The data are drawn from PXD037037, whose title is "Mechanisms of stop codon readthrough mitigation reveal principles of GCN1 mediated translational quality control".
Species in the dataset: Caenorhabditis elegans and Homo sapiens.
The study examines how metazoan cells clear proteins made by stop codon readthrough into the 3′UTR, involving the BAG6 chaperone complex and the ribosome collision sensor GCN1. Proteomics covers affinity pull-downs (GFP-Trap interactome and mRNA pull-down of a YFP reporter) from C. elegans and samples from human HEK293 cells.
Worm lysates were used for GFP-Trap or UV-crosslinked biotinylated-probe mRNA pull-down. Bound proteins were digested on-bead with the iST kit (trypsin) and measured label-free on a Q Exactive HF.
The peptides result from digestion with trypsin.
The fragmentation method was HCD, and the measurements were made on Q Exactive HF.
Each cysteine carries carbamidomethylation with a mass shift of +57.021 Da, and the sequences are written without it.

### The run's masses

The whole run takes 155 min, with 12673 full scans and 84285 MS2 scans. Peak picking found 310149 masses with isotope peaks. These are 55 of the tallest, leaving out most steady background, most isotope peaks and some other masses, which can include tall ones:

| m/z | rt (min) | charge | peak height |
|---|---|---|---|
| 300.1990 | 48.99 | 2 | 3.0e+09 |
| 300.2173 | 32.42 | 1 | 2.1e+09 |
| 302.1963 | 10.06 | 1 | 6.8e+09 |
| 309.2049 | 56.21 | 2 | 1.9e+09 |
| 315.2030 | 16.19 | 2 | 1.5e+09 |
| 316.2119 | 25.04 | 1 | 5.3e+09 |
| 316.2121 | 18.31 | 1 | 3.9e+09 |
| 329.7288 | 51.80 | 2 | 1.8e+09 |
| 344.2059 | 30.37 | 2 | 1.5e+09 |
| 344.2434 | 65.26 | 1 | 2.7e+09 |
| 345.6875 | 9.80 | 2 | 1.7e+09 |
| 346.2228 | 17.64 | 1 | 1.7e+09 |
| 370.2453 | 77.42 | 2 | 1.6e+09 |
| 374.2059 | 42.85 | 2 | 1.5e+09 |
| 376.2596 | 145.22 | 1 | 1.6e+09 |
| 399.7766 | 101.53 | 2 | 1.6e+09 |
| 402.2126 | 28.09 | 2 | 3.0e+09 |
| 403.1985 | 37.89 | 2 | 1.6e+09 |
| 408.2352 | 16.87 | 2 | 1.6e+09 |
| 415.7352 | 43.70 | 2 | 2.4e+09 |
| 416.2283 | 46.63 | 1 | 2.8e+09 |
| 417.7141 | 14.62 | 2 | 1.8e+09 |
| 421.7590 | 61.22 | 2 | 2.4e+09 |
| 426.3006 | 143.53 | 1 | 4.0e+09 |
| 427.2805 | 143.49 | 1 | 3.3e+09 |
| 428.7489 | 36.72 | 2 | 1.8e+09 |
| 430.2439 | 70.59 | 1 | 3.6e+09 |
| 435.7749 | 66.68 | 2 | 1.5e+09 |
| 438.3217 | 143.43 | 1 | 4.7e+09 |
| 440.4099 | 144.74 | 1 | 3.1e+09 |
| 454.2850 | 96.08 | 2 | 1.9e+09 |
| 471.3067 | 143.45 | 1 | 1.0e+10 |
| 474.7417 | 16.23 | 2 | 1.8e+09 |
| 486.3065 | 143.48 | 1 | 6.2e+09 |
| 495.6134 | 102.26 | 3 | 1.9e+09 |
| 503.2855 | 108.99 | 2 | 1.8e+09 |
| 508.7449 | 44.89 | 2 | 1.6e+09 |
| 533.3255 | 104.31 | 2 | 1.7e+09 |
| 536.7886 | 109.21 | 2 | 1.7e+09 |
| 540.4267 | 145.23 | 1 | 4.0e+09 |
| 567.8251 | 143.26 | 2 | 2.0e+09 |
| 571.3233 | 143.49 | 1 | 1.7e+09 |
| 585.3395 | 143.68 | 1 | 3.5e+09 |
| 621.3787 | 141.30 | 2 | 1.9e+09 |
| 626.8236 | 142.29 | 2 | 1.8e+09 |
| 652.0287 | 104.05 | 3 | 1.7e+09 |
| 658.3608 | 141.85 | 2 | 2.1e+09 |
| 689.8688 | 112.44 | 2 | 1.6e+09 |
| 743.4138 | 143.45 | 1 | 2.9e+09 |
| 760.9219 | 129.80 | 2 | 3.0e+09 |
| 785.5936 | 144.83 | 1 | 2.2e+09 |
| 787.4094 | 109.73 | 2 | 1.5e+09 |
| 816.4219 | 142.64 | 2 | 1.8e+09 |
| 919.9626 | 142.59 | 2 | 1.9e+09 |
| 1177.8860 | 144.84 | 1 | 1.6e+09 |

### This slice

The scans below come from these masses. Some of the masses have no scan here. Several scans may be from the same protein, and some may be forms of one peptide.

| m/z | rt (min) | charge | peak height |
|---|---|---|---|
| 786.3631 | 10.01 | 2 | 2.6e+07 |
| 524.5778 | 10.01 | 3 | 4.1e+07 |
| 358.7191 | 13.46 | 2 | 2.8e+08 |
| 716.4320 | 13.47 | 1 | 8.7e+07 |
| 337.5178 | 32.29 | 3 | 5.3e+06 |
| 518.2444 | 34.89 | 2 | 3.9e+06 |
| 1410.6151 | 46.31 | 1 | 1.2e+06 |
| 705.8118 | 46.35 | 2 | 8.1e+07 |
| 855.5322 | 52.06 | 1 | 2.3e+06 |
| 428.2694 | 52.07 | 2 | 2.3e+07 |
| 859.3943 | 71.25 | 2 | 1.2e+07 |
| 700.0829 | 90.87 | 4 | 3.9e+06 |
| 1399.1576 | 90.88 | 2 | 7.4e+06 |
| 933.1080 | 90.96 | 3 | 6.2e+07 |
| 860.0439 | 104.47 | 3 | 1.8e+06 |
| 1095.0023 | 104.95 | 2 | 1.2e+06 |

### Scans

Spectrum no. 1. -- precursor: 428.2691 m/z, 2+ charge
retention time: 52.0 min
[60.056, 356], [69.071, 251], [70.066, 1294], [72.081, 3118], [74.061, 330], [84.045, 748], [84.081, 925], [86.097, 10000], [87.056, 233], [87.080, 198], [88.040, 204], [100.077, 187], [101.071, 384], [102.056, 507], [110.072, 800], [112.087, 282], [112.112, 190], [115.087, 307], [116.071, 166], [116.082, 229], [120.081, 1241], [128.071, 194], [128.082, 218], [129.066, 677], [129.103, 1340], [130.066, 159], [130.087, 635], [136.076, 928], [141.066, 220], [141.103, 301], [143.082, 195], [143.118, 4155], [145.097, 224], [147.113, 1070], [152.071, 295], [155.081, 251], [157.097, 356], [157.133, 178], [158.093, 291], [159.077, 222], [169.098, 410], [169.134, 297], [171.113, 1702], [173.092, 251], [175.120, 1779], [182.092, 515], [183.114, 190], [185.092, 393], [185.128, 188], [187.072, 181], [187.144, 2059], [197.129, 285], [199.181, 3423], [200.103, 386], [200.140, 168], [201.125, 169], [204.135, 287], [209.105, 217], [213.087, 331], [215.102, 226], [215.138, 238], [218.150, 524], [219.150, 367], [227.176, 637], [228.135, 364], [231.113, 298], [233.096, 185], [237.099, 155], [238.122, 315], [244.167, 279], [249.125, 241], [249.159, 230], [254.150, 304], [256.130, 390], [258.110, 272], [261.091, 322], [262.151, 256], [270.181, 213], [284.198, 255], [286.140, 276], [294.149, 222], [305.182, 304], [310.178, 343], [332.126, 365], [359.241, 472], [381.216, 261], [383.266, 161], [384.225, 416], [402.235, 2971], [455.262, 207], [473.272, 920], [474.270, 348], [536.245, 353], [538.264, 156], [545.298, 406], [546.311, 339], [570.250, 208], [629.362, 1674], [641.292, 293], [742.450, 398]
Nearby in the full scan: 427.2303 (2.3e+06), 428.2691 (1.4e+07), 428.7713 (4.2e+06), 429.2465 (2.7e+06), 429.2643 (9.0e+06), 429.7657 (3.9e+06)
Interpretation: ILGVAPSAK
Conf.: 99%
From: Mitochondrial import inner membrane translocase subunit TIM14 (dnj-21, P91454)
Annotated peaks:
mz,ion
70.07,Imm-P
72.08,Imm-V
84.08,Imm-K-17
86.10,Imm-L/I
129.10,y1-18
130.09,y1-17
141.07,internal-SA-18
141.10,internal-AP-28
143.12,internal-LG-28
147.11,y1
157.10,internal-GV
159.08,internal-SA
169.10,internal-AP
171.11,internal-LG
185.09,internal-PS
199.18,a2
200.14,y2-18
201.13,y2-17
218.15,y2
227.18,b2
228.14,y5-18^2+
256.13,internal-APS
270.18,internal-LGV
284.20,b3
305.18,y3
383.27,b4
384.23,y4-18
402.24,y4
455.26,y5-18
473.27,y5
629.36,y7
742.45,y8

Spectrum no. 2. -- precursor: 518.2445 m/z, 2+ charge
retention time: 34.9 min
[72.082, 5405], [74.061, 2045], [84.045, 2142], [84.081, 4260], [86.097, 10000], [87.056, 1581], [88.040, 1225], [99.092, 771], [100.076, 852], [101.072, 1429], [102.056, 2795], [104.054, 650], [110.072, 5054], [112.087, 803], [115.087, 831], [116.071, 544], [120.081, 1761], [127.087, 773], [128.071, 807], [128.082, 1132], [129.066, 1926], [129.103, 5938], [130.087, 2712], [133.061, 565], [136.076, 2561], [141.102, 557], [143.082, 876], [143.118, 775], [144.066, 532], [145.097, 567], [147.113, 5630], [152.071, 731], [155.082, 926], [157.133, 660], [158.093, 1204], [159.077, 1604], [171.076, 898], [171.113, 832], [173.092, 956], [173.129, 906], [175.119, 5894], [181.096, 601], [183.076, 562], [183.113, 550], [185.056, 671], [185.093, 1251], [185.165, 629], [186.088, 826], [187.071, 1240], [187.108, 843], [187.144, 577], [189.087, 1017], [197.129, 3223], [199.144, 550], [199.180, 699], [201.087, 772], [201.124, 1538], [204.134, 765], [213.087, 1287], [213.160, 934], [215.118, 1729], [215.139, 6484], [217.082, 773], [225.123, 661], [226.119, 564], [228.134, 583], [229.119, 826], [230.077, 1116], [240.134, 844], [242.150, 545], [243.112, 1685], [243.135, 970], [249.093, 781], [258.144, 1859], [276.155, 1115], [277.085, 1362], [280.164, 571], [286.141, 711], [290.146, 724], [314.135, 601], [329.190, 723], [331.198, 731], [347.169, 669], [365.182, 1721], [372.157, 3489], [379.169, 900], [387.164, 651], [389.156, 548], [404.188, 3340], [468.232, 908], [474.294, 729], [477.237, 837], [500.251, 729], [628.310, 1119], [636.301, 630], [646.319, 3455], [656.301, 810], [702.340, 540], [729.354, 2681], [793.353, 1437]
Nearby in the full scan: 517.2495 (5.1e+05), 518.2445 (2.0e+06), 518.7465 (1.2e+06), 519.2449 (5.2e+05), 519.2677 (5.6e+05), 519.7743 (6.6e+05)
Interpretation: EIM(+15.99)ELNDR
Conf.: 98%
From: Intermediate filament protein ifa-2 (mua-6, O02365)
Annotated peaks:
mz,ion
84.05,Imm-E-18
86.10,Imm-L/I
87.06,Imm-N
88.04,Imm-D
102.06,a1
104.05,Imm-M
112.09,Imm-R-17
158.09,y1-17
175.12,y1
215.14,a2
225.12,b2-18
243.14,b2
290.15,y2
372.16,b3-18
387.16,y3-17
404.19,y3
500.25,y4-17
628.31,y5-18
646.32,y5
729.35,y6-64
793.35,y6

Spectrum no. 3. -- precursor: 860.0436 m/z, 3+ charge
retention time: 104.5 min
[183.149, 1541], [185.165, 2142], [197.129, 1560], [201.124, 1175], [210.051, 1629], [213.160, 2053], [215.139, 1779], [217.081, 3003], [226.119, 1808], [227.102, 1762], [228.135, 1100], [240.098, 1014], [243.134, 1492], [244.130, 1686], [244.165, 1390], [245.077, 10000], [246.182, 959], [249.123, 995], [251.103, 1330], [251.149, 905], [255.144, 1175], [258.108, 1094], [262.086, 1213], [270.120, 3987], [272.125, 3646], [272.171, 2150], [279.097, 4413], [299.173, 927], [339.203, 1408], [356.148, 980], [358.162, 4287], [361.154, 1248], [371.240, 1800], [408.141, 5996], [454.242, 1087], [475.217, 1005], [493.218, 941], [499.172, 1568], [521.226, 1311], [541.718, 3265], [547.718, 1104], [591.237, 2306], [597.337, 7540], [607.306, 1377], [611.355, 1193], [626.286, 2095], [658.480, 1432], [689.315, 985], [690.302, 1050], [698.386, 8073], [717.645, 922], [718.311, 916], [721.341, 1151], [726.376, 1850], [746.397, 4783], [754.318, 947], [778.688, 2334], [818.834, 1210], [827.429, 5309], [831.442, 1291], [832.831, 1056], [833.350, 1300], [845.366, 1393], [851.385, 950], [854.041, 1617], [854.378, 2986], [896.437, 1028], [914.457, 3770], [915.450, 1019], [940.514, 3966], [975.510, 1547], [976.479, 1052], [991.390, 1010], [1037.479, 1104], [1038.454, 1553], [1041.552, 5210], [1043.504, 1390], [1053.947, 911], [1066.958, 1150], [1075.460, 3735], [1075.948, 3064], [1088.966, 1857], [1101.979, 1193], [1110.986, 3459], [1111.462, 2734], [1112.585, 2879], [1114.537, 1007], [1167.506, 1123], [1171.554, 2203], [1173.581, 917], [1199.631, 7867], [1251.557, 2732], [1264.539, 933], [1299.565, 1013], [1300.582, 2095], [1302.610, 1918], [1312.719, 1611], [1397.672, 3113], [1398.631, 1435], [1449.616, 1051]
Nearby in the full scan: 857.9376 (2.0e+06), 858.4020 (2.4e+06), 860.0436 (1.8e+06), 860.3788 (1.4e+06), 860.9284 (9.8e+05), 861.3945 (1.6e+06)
Interpretation: DELAGETENIAPEGAESTEPEVPR + a calcium ion in place of two protons (+37.947 Da) (site open)
Conf.: 90%
From: Hyaluronan/mRNA-binding protein domain-containing protein (vig-1, H2KYR1)
Annotated peaks:
mz,ion
217.08,a2
240.10,internal-EGA-18
245.08,b2
255.14,y2-17
258.11,internal-EGA
272.17,y2
299.17,y5^2+
356.15,internal-EPE
358.16,b3
371.24,y3
597.34,y5
726.38,y6
778.69,y22^3+
827.43,y7
854.04,p-18^3+
854.38,p-17^3+
896.44,y8-18
914.46,y8
1038.45,y19-17^2+
1043.50,y9
1066.96,y20-17^2+
1075.46,y20^2+
1101.98,y21-18^2+
1110.99,y21^2+
1114.54,y10
1167.51,y22^2+
1171.55,y11
1300.58,y12
1397.67,y13

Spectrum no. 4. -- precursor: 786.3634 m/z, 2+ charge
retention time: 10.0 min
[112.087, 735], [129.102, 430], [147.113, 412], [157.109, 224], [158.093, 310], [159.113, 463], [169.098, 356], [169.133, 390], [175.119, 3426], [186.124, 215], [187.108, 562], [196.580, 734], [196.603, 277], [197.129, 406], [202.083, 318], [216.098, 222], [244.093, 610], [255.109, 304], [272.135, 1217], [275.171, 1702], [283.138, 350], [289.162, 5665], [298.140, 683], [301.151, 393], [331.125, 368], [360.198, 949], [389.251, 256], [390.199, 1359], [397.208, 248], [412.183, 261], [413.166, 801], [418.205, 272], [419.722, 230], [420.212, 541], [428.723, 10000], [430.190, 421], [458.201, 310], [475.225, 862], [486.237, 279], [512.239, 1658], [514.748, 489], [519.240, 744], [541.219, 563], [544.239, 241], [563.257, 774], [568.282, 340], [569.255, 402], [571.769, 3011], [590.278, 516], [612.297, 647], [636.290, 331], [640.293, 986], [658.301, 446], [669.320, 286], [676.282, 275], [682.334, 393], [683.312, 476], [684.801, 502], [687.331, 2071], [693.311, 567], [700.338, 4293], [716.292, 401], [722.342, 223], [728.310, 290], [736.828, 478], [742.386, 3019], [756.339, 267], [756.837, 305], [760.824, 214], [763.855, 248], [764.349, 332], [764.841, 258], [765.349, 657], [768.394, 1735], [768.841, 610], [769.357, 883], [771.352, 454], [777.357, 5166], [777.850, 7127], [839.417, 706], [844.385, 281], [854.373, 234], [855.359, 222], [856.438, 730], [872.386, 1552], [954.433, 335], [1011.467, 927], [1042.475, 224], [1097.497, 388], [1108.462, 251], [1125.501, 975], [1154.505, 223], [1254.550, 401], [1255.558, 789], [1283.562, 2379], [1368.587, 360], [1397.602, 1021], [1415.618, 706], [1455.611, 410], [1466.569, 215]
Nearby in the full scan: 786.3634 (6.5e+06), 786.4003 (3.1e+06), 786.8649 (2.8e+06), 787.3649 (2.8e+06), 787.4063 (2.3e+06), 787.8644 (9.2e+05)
Interpretation: VSNENGDRPQGENR
Conf.: 99%
From: Hyaluronan/mRNA-binding protein domain-containing protein (vig-1, H2KYR1)
Annotated peaks:
mz,ion
112.09,Imm-R-17
157.11,y1-18
158.09,y1-17
159.11,a2
169.10,b2-18
175.12,y1
187.11,b2
202.08,internal-SN
216.10,internal-NE-28
244.09,internal-NE
272.14,y2-17
283.14,b3-18
289.16,y2
301.15,b3
331.13,internal-SNE
412.18,b4-18
413.17,b4-17
418.21,y3
419.72,y7-18^2+
420.21,y7-17^2+
428.72,y7^2+
430.19,b4
458.20,y4-17
475.23,y4
486.24,y8^2+
514.75,y9^2+
544.24,b5
563.26,y10-17^2+
569.26,b11-17^2+
571.77,y10^2+
636.29,y11^2+
683.31,y6-17
684.80,y12-17^2+
693.31,y12^2+
700.34,y6
716.29,b7
728.31,y13-17^2+
736.83,y13^2+
777.36,p-18^2+
777.85,p-17^2+
839.42,y7-17
844.39,a8
854.37,b8-18
855.36,b8-17
856.44,y7
872.39,b8
954.43,y8-17
1011.47,y9-17
1097.50,b10
1125.50,y10-17
1254.55,y11-17
1255.56,a12
1283.56,b12
1368.59,y12-17
1397.60,b13
1455.61,y13-17

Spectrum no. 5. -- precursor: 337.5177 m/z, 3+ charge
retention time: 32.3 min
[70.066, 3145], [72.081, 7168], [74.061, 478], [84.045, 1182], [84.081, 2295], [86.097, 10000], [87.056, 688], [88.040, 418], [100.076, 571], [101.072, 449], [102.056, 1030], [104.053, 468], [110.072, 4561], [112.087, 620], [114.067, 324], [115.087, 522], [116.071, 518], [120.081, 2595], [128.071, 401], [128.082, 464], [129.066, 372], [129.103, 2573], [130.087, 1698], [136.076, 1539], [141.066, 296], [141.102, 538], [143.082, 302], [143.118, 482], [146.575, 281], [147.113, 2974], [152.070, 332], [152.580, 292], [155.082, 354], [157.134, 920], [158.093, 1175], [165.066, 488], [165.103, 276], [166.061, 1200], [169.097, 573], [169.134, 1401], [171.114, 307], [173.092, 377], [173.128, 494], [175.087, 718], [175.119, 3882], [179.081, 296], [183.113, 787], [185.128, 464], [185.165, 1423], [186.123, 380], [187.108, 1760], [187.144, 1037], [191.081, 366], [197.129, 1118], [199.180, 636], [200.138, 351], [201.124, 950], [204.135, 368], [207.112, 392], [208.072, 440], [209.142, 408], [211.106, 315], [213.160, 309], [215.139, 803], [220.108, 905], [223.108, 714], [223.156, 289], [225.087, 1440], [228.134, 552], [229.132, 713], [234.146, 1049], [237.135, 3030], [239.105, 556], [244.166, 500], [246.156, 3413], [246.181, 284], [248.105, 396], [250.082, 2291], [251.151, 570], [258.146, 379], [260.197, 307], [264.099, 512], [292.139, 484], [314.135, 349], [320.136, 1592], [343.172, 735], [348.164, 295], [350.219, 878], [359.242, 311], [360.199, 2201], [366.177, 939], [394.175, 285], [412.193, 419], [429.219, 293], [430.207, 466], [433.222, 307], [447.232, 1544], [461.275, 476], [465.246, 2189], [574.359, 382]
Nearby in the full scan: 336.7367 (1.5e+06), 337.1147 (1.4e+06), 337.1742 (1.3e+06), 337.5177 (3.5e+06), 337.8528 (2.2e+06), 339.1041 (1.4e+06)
Interpretation: VHLDVSNAR
Conf.: 99%
From: VWFA domain-containing protein (CELE_T14B4.3, Q22482)
Annotated peaks:
mz,ion
72.08,Imm-V
86.10,Imm-L/I
87.06,Imm-N
88.04,Imm-D
110.07,Imm-H
112.09,Imm-R-17
158.09,y1-17
169.10,internal-VS-18
175.12,y1
187.11,internal-VS
209.14,a2
223.16,internal-HL-28
229.13,y2-17
237.14,b2
246.16,y2
251.15,internal-HL
343.17,y3-17
350.22,b3
360.20,y3
366.18,internal-HLD
429.22,y4-18
430.21,y4-17
447.23,y4
465.25,b4

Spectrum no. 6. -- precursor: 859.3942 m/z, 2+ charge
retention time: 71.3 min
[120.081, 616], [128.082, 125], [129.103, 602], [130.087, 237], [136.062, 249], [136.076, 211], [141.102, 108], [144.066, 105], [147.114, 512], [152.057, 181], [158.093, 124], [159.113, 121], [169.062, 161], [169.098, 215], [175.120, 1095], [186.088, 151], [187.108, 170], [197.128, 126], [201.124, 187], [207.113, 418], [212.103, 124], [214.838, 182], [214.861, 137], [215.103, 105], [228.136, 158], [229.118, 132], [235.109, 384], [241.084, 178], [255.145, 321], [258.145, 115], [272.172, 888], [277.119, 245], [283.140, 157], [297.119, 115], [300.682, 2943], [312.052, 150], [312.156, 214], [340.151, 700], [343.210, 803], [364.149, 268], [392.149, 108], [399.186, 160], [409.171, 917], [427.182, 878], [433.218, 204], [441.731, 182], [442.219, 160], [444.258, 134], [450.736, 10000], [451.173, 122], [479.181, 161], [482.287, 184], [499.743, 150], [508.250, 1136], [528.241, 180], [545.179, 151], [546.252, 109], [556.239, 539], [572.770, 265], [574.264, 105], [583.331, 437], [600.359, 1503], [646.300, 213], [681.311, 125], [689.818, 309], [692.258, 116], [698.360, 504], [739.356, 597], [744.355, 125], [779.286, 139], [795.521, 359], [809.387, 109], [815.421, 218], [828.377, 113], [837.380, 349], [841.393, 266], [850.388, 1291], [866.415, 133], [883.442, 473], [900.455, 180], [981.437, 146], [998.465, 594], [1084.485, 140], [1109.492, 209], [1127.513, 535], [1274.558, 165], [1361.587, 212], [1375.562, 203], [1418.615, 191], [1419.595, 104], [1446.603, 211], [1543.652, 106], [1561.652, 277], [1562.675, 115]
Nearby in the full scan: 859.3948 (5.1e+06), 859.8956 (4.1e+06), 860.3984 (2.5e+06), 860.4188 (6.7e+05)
Interpretation: (-17.03)-QEVSFEDGQDTRAPR
Conf.: 99%
From: Hyaluronan/mRNA-binding protein domain-containing protein (vig-1, H2KYR1)
Annotated peaks:
mz,ion
120.08,Imm-F
141.10,internal-AP-28
158.09,y1-17
159.11,internal-VS-28
169.10,internal-AP
175.12,y1
186.09,internal-GQ
187.11,internal-VS
201.12,internal-EV-28
207.11,internal-SF-28
229.12,internal-EV
235.11,internal-SF
241.08,b2
255.15,y2-17
272.17,y2
277.12,internal-FE
312.16,a3
340.15,b3
343.21,y3
364.15,internal-SFE
399.19,a4
409.17,b4-18
427.18,b4
441.73,y8-18^2+
442.22,y8-17^2+
450.74,y8^2+
479.18,internal-SFED
482.29,y4-17
499.74,y9-17^2+
508.25,y9^2+
556.24,b5-18
572.77,y10^2+
583.33,y5-17
600.36,y5
646.30,y11^2+
681.31,y12-17^2+
689.82,y12^2+
698.36,y6-17
739.36,y13^2+
850.39,p-18^2+
883.44,y8-17
900.46,y8
998.47,y9-17
1127.51,y10-17
1274.56,y11-17
1361.59,y12-17
1375.56,b12
1418.62,a13
1446.60,b13
1543.65,b14

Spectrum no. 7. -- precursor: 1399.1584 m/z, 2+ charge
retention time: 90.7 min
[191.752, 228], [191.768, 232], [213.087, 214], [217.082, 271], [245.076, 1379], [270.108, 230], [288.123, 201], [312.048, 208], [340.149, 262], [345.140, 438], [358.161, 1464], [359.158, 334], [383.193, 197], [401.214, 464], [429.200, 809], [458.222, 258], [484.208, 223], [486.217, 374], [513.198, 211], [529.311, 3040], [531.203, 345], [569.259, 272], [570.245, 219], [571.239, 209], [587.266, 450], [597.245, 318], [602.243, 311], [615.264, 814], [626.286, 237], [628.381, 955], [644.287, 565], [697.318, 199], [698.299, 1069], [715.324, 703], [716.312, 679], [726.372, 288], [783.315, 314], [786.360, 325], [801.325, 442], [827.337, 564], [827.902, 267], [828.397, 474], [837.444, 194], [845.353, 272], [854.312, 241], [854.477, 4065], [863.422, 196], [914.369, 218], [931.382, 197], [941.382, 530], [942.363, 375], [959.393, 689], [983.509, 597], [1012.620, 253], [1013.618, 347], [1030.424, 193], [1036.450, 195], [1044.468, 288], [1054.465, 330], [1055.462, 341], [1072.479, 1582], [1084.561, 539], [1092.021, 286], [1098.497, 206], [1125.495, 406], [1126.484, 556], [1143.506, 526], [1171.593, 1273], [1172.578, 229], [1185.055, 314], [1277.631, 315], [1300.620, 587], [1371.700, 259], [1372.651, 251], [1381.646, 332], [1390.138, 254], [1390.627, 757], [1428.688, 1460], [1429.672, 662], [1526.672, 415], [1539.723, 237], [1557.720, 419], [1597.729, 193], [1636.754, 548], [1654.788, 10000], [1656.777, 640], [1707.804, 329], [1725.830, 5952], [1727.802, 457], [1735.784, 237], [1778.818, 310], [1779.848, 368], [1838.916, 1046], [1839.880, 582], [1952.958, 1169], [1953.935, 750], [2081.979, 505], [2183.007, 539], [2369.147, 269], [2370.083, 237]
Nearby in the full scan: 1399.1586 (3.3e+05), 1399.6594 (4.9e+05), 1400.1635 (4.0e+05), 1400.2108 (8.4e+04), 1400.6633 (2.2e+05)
Against scan 3, the neutral mass is about 219.19 Da heavier. Recurring here: scan 3's b2 and b3. Moved by the same mass, divided by the ion's charge: that scan's y20^2+ to 1185.06 (y22^2+ here).
Interpretation: DELAGETENIAPEGAESTEPEVPREK
Conf.: 99%
From: Hyaluronan/mRNA-binding protein domain-containing protein (vig-1, H2KYR1)
Annotated peaks:
mz,ion
217.08,a2
245.08,b2
340.15,b3-18
345.14,internal-TEN
358.16,b3
359.16,internal-AGET
429.20,b4
458.22,a5
484.21,internal-PEGAE
486.22,b5
529.31,y4
571.24,internal-PEGAES
587.27,a6
597.25,b6-18
615.26,b6
628.38,y5
698.30,b7-18
716.31,b7
827.34,b8-18
827.90,y15^2+
828.40,y15^2+ isotope
837.44,y7-17
845.35,b8
854.48,y7
863.42,y16^2+
941.38,b9-18
942.36,b9-17
959.39,b9
983.51,y8
1054.47,b10-18
1055.46,b10-17
1072.48,b10
1084.56,y9
1092.02,y20^2+
1125.50,b11-18
1126.48,b11-17
1143.51,b11
1171.59,y10
1185.06,y22^2+
1300.62,y11
1371.70,y12
1390.14,p-18^2+
1390.63,p-17^2+
1428.69,y13
1539.72,y14-18
1557.72,y14
1636.75,y15-18
1654.79,y15
1707.80,y16-18
1725.83,y16
1838.92,y17
1952.96,y18
2081.98,y19
2183.01,y20
2369.15,y22

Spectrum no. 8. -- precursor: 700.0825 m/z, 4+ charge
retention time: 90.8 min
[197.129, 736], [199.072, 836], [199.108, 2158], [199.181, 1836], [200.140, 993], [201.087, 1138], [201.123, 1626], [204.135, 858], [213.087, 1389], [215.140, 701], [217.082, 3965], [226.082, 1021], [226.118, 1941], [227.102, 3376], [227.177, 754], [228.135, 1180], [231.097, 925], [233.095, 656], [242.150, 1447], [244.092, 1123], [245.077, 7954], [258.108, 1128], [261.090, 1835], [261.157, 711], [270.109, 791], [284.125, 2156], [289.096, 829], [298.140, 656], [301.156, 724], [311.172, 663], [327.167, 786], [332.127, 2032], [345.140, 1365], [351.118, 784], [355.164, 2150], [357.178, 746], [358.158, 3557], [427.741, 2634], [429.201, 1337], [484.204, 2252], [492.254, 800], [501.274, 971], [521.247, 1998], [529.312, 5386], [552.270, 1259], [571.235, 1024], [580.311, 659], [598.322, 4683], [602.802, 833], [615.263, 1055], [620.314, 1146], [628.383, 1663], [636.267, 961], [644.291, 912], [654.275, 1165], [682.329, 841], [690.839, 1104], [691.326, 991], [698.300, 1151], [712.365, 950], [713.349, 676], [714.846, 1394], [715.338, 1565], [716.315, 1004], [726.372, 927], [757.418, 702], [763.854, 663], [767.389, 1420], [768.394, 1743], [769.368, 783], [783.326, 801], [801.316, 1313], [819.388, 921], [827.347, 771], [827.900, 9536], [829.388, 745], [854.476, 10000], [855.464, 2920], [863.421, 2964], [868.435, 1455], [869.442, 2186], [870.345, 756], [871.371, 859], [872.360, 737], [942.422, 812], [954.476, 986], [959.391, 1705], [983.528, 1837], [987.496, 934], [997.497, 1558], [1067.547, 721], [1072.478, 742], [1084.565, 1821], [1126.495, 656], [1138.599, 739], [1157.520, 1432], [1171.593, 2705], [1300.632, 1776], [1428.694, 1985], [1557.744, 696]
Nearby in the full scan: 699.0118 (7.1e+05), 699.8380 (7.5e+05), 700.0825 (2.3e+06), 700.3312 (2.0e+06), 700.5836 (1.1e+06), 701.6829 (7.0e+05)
Same neutral mass as scan 7, in a different charge state and at about the same time. The peaks in common include scan 7's y8, y9, y10, y11, y13, y14, y15^2+ and y16^2+.
Interpretation: DELAGETENIAPEGAESTEPEVPREK
Conf.: 99%
From: Hyaluronan/mRNA-binding protein domain-containing protein (vig-1, H2KYR1)
Annotated peaks:
mz,ion
197.13,internal-VP
199.11,internal-PE-28
200.14,internal-NI-28
201.09,internal-AE
213.09,internal-ET-18
217.08,a2
226.08,internal-EN-18
227.10,internal-PE
228.14,internal-NI
231.10,internal-ET
242.15,internal-LAG
244.09,internal-EN
245.08,b2
258.11,internal-AGE
284.13,internal-PEG
298.14,internal-APE
345.14,internal-TEN
355.16,internal-APEG
357.18,internal-ENI
358.16,b3
427.74,y7^2+
429.20,b4
484.20,internal-PEGAE
492.25,y8^2+
529.31,y4
552.27,y15^3+
571.24,internal-PEGAES
615.26,b6
628.38,y5
698.30,b7-18
714.85,y13^2+
716.32,b7
757.42,y6
819.39,y15-17^2+
827.35,b8-18
827.90,y15^2+
854.48,y7
863.42,y16^2+
959.39,b9
983.53,y8
1067.55,y9-17
1072.48,b10
1084.57,y9
1126.50,b11-17
1171.59,y10
1300.63,y11
1428.69,y13
1557.74,y14

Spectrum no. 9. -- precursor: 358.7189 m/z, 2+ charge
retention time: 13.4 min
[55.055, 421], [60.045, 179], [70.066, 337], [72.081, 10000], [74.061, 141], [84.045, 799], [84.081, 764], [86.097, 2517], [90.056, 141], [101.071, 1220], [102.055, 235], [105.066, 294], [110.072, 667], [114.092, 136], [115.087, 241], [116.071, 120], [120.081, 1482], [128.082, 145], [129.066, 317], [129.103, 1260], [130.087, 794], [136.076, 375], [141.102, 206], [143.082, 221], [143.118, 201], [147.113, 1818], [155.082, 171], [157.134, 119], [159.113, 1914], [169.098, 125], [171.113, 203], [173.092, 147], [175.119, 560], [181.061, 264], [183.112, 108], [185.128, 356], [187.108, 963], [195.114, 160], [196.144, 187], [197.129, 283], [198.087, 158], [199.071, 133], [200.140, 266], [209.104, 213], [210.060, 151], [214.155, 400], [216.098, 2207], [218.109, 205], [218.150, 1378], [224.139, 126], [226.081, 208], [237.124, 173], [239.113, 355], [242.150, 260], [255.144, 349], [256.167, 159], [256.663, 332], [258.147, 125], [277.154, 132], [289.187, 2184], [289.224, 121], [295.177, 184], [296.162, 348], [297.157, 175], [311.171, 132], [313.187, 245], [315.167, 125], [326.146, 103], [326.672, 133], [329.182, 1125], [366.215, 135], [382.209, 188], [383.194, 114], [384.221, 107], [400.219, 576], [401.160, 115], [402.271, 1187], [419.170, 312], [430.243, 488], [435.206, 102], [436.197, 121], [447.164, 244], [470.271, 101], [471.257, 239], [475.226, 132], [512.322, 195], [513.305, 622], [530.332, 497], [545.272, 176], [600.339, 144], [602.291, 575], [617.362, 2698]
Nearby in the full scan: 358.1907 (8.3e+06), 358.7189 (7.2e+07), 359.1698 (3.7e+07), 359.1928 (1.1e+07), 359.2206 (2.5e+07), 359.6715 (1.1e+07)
Interpretation: VSQIAAK
Conf.: 95%
From: Hyaluronan/mRNA-binding protein domain-containing protein (vig-1, H2KYR1)
Annotated peaks:
mz,ion
60.05,Imm-S
72.08,Imm-V
84.05,Imm-Q-17
84.08,Imm-K-17
86.10,Imm-L/I
101.07,Imm-Q
115.09,internal-AA-28
129.10,y1-18
130.09,y1-17
143.08,internal-AA
147.11,y1
157.13,internal-IA-28
159.11,a2
169.10,b2-18
185.13,internal-IA
187.11,b2
198.09,internal-SQ-18
200.14,y2-18
214.16,internal-QI-28
216.10,internal-SQ
218.15,y2
242.15,internal-QI
256.17,internal-IAA
289.19,y3
297.16,b3-18
311.17,internal-SQI-18
313.19,internal-QIA
315.17,b3
329.18,internal-SQI
400.22,internal-SQIA
402.27,y4
513.31,y5-17
530.33,y5
600.34,y6-17
617.36,y6

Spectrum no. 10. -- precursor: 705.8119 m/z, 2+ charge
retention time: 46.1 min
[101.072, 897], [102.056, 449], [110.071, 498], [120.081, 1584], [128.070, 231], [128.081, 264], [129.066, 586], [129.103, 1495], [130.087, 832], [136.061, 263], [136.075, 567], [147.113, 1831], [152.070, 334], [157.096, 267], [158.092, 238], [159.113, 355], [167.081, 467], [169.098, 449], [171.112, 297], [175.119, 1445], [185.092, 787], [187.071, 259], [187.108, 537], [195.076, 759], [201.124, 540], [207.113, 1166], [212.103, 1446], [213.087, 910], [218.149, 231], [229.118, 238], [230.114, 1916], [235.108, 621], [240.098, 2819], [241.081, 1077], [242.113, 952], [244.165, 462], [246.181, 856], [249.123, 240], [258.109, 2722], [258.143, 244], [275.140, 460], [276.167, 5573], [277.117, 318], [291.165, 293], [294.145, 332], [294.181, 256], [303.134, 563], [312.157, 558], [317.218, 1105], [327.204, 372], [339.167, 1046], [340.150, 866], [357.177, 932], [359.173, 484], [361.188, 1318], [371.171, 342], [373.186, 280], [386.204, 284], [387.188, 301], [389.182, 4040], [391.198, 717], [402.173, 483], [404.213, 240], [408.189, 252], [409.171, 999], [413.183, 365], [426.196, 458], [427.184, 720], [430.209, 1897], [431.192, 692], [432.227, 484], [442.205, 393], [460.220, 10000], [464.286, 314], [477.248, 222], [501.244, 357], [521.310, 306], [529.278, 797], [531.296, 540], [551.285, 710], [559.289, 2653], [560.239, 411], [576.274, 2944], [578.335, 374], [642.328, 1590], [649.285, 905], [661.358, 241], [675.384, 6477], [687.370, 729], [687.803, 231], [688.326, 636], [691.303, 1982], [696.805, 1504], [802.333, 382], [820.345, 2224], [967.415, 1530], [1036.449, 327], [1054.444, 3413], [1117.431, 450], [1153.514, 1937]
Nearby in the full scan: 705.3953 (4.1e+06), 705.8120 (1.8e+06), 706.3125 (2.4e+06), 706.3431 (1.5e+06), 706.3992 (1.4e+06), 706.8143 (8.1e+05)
Interpretation: QEVSFEDGQDTR
Conf.: 99%
From: Hyaluronan/mRNA-binding protein domain-containing protein (vig-1, H2KYR1)
Annotated peaks:
mz,ion
101.07,a1
102.06,Imm-E
120.08,Imm-F
158.09,y1-17
175.12,y1
230.11,a2
240.10,b2-18
241.08,b2-17
258.11,b2
276.17,y2
339.17,b3-18
340.15,b3-17
357.18,b3
373.19,y3-18
391.20,y3
426.20,b4-18
427.18,b4-17
501.24,y4-18
576.27,y5
691.30,y6
696.81,p-18^2+
802.33,y7-18
820.35,y7
967.42,y8
1054.44,y9
1153.51,y10

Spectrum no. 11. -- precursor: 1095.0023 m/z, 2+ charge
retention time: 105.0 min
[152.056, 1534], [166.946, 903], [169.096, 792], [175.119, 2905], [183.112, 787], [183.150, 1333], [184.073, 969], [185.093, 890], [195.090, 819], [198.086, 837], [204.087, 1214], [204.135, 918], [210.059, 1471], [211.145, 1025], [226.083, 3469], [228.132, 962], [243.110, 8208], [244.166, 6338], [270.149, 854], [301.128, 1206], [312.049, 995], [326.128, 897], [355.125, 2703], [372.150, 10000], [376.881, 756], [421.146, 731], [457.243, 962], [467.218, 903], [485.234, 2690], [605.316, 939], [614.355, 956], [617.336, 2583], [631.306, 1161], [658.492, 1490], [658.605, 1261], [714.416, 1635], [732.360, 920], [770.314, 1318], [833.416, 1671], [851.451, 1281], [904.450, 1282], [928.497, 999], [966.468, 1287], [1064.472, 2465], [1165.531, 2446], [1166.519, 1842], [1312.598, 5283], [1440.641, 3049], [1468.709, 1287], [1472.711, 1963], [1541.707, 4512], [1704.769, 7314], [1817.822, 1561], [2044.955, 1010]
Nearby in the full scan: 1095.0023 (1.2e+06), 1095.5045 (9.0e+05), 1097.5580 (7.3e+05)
Interpretation: NQEIYTQFTCATDTNNIR
Conf.: 99%
From: Guanine nucleotide-binding protein alpha-16 subunit (gpa-16, Q9N2V6)
Annotated peaks:
mz,ion
175.12,y1
226.08,b2-17
228.13,internal-NI
243.11,b2
355.13,b3-17
372.15,b3
457.24,a4
467.22,b4-18
485.23,b4
617.34,y5
732.36,y6
833.42,y7
904.45,y8
1064.47,y9
1165.53,y10
1312.60,y11
1440.64,y12
1541.71,y13
1704.77,y14
1817.82,y15

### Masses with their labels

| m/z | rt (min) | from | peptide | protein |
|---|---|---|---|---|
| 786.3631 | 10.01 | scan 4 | VSNENGDRPQGENR | vig-1 |
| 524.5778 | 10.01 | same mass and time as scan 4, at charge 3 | VSNENGDRPQGENR | vig-1 |
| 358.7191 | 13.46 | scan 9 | VSQIAAK | vig-1 |
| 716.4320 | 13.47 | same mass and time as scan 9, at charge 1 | VSQIAAK | vig-1 |
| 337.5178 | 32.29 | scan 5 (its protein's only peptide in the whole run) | VHLDVSNAR | VWFA domain-containing protein (Q22482) (rests on one peptide) |
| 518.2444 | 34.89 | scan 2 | EIM(+15.99)ELNDR | mua-6 |
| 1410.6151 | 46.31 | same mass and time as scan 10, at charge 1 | QEVSFEDGQDTR | vig-1 |
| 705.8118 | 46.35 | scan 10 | QEVSFEDGQDTR | vig-1 |
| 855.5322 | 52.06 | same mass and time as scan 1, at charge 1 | ILGVAPSAK | dnj-21 |
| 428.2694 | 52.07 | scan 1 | ILGVAPSAK | dnj-21 |
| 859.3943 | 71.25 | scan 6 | (-17.03)-QEVSFEDGQDTRAPR | vig-1 |
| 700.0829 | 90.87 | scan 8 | DELAGETENIAPEGAESTEPEVPREK | vig-1 |
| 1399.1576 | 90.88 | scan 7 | DELAGETENIAPEGAESTEPEVPREK | vig-1 |
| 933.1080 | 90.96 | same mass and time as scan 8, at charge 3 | DELAGETENIAPEGAESTEPEVPREK | vig-1 |
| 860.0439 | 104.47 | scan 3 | DELAGETENIAPEGAESTEPEVPR with a calcium ion in place of two protons (+37.947 Da) (unlocalised) | vig-1 |
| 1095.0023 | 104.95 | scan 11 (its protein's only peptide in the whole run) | NQEIYTQFTCATDTNNIR | gpa-16 (rests on one peptide) |

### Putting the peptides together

- Scans 3, 4, 6, 7, 8, 9 and 10: 6 peptides of Hyaluronan/mRNA-binding protein domain-containing protein (vig-1, H2KYR1). These scans cover residues 33-39, 91-104, 140-154 and 210-235 of its 378 residues.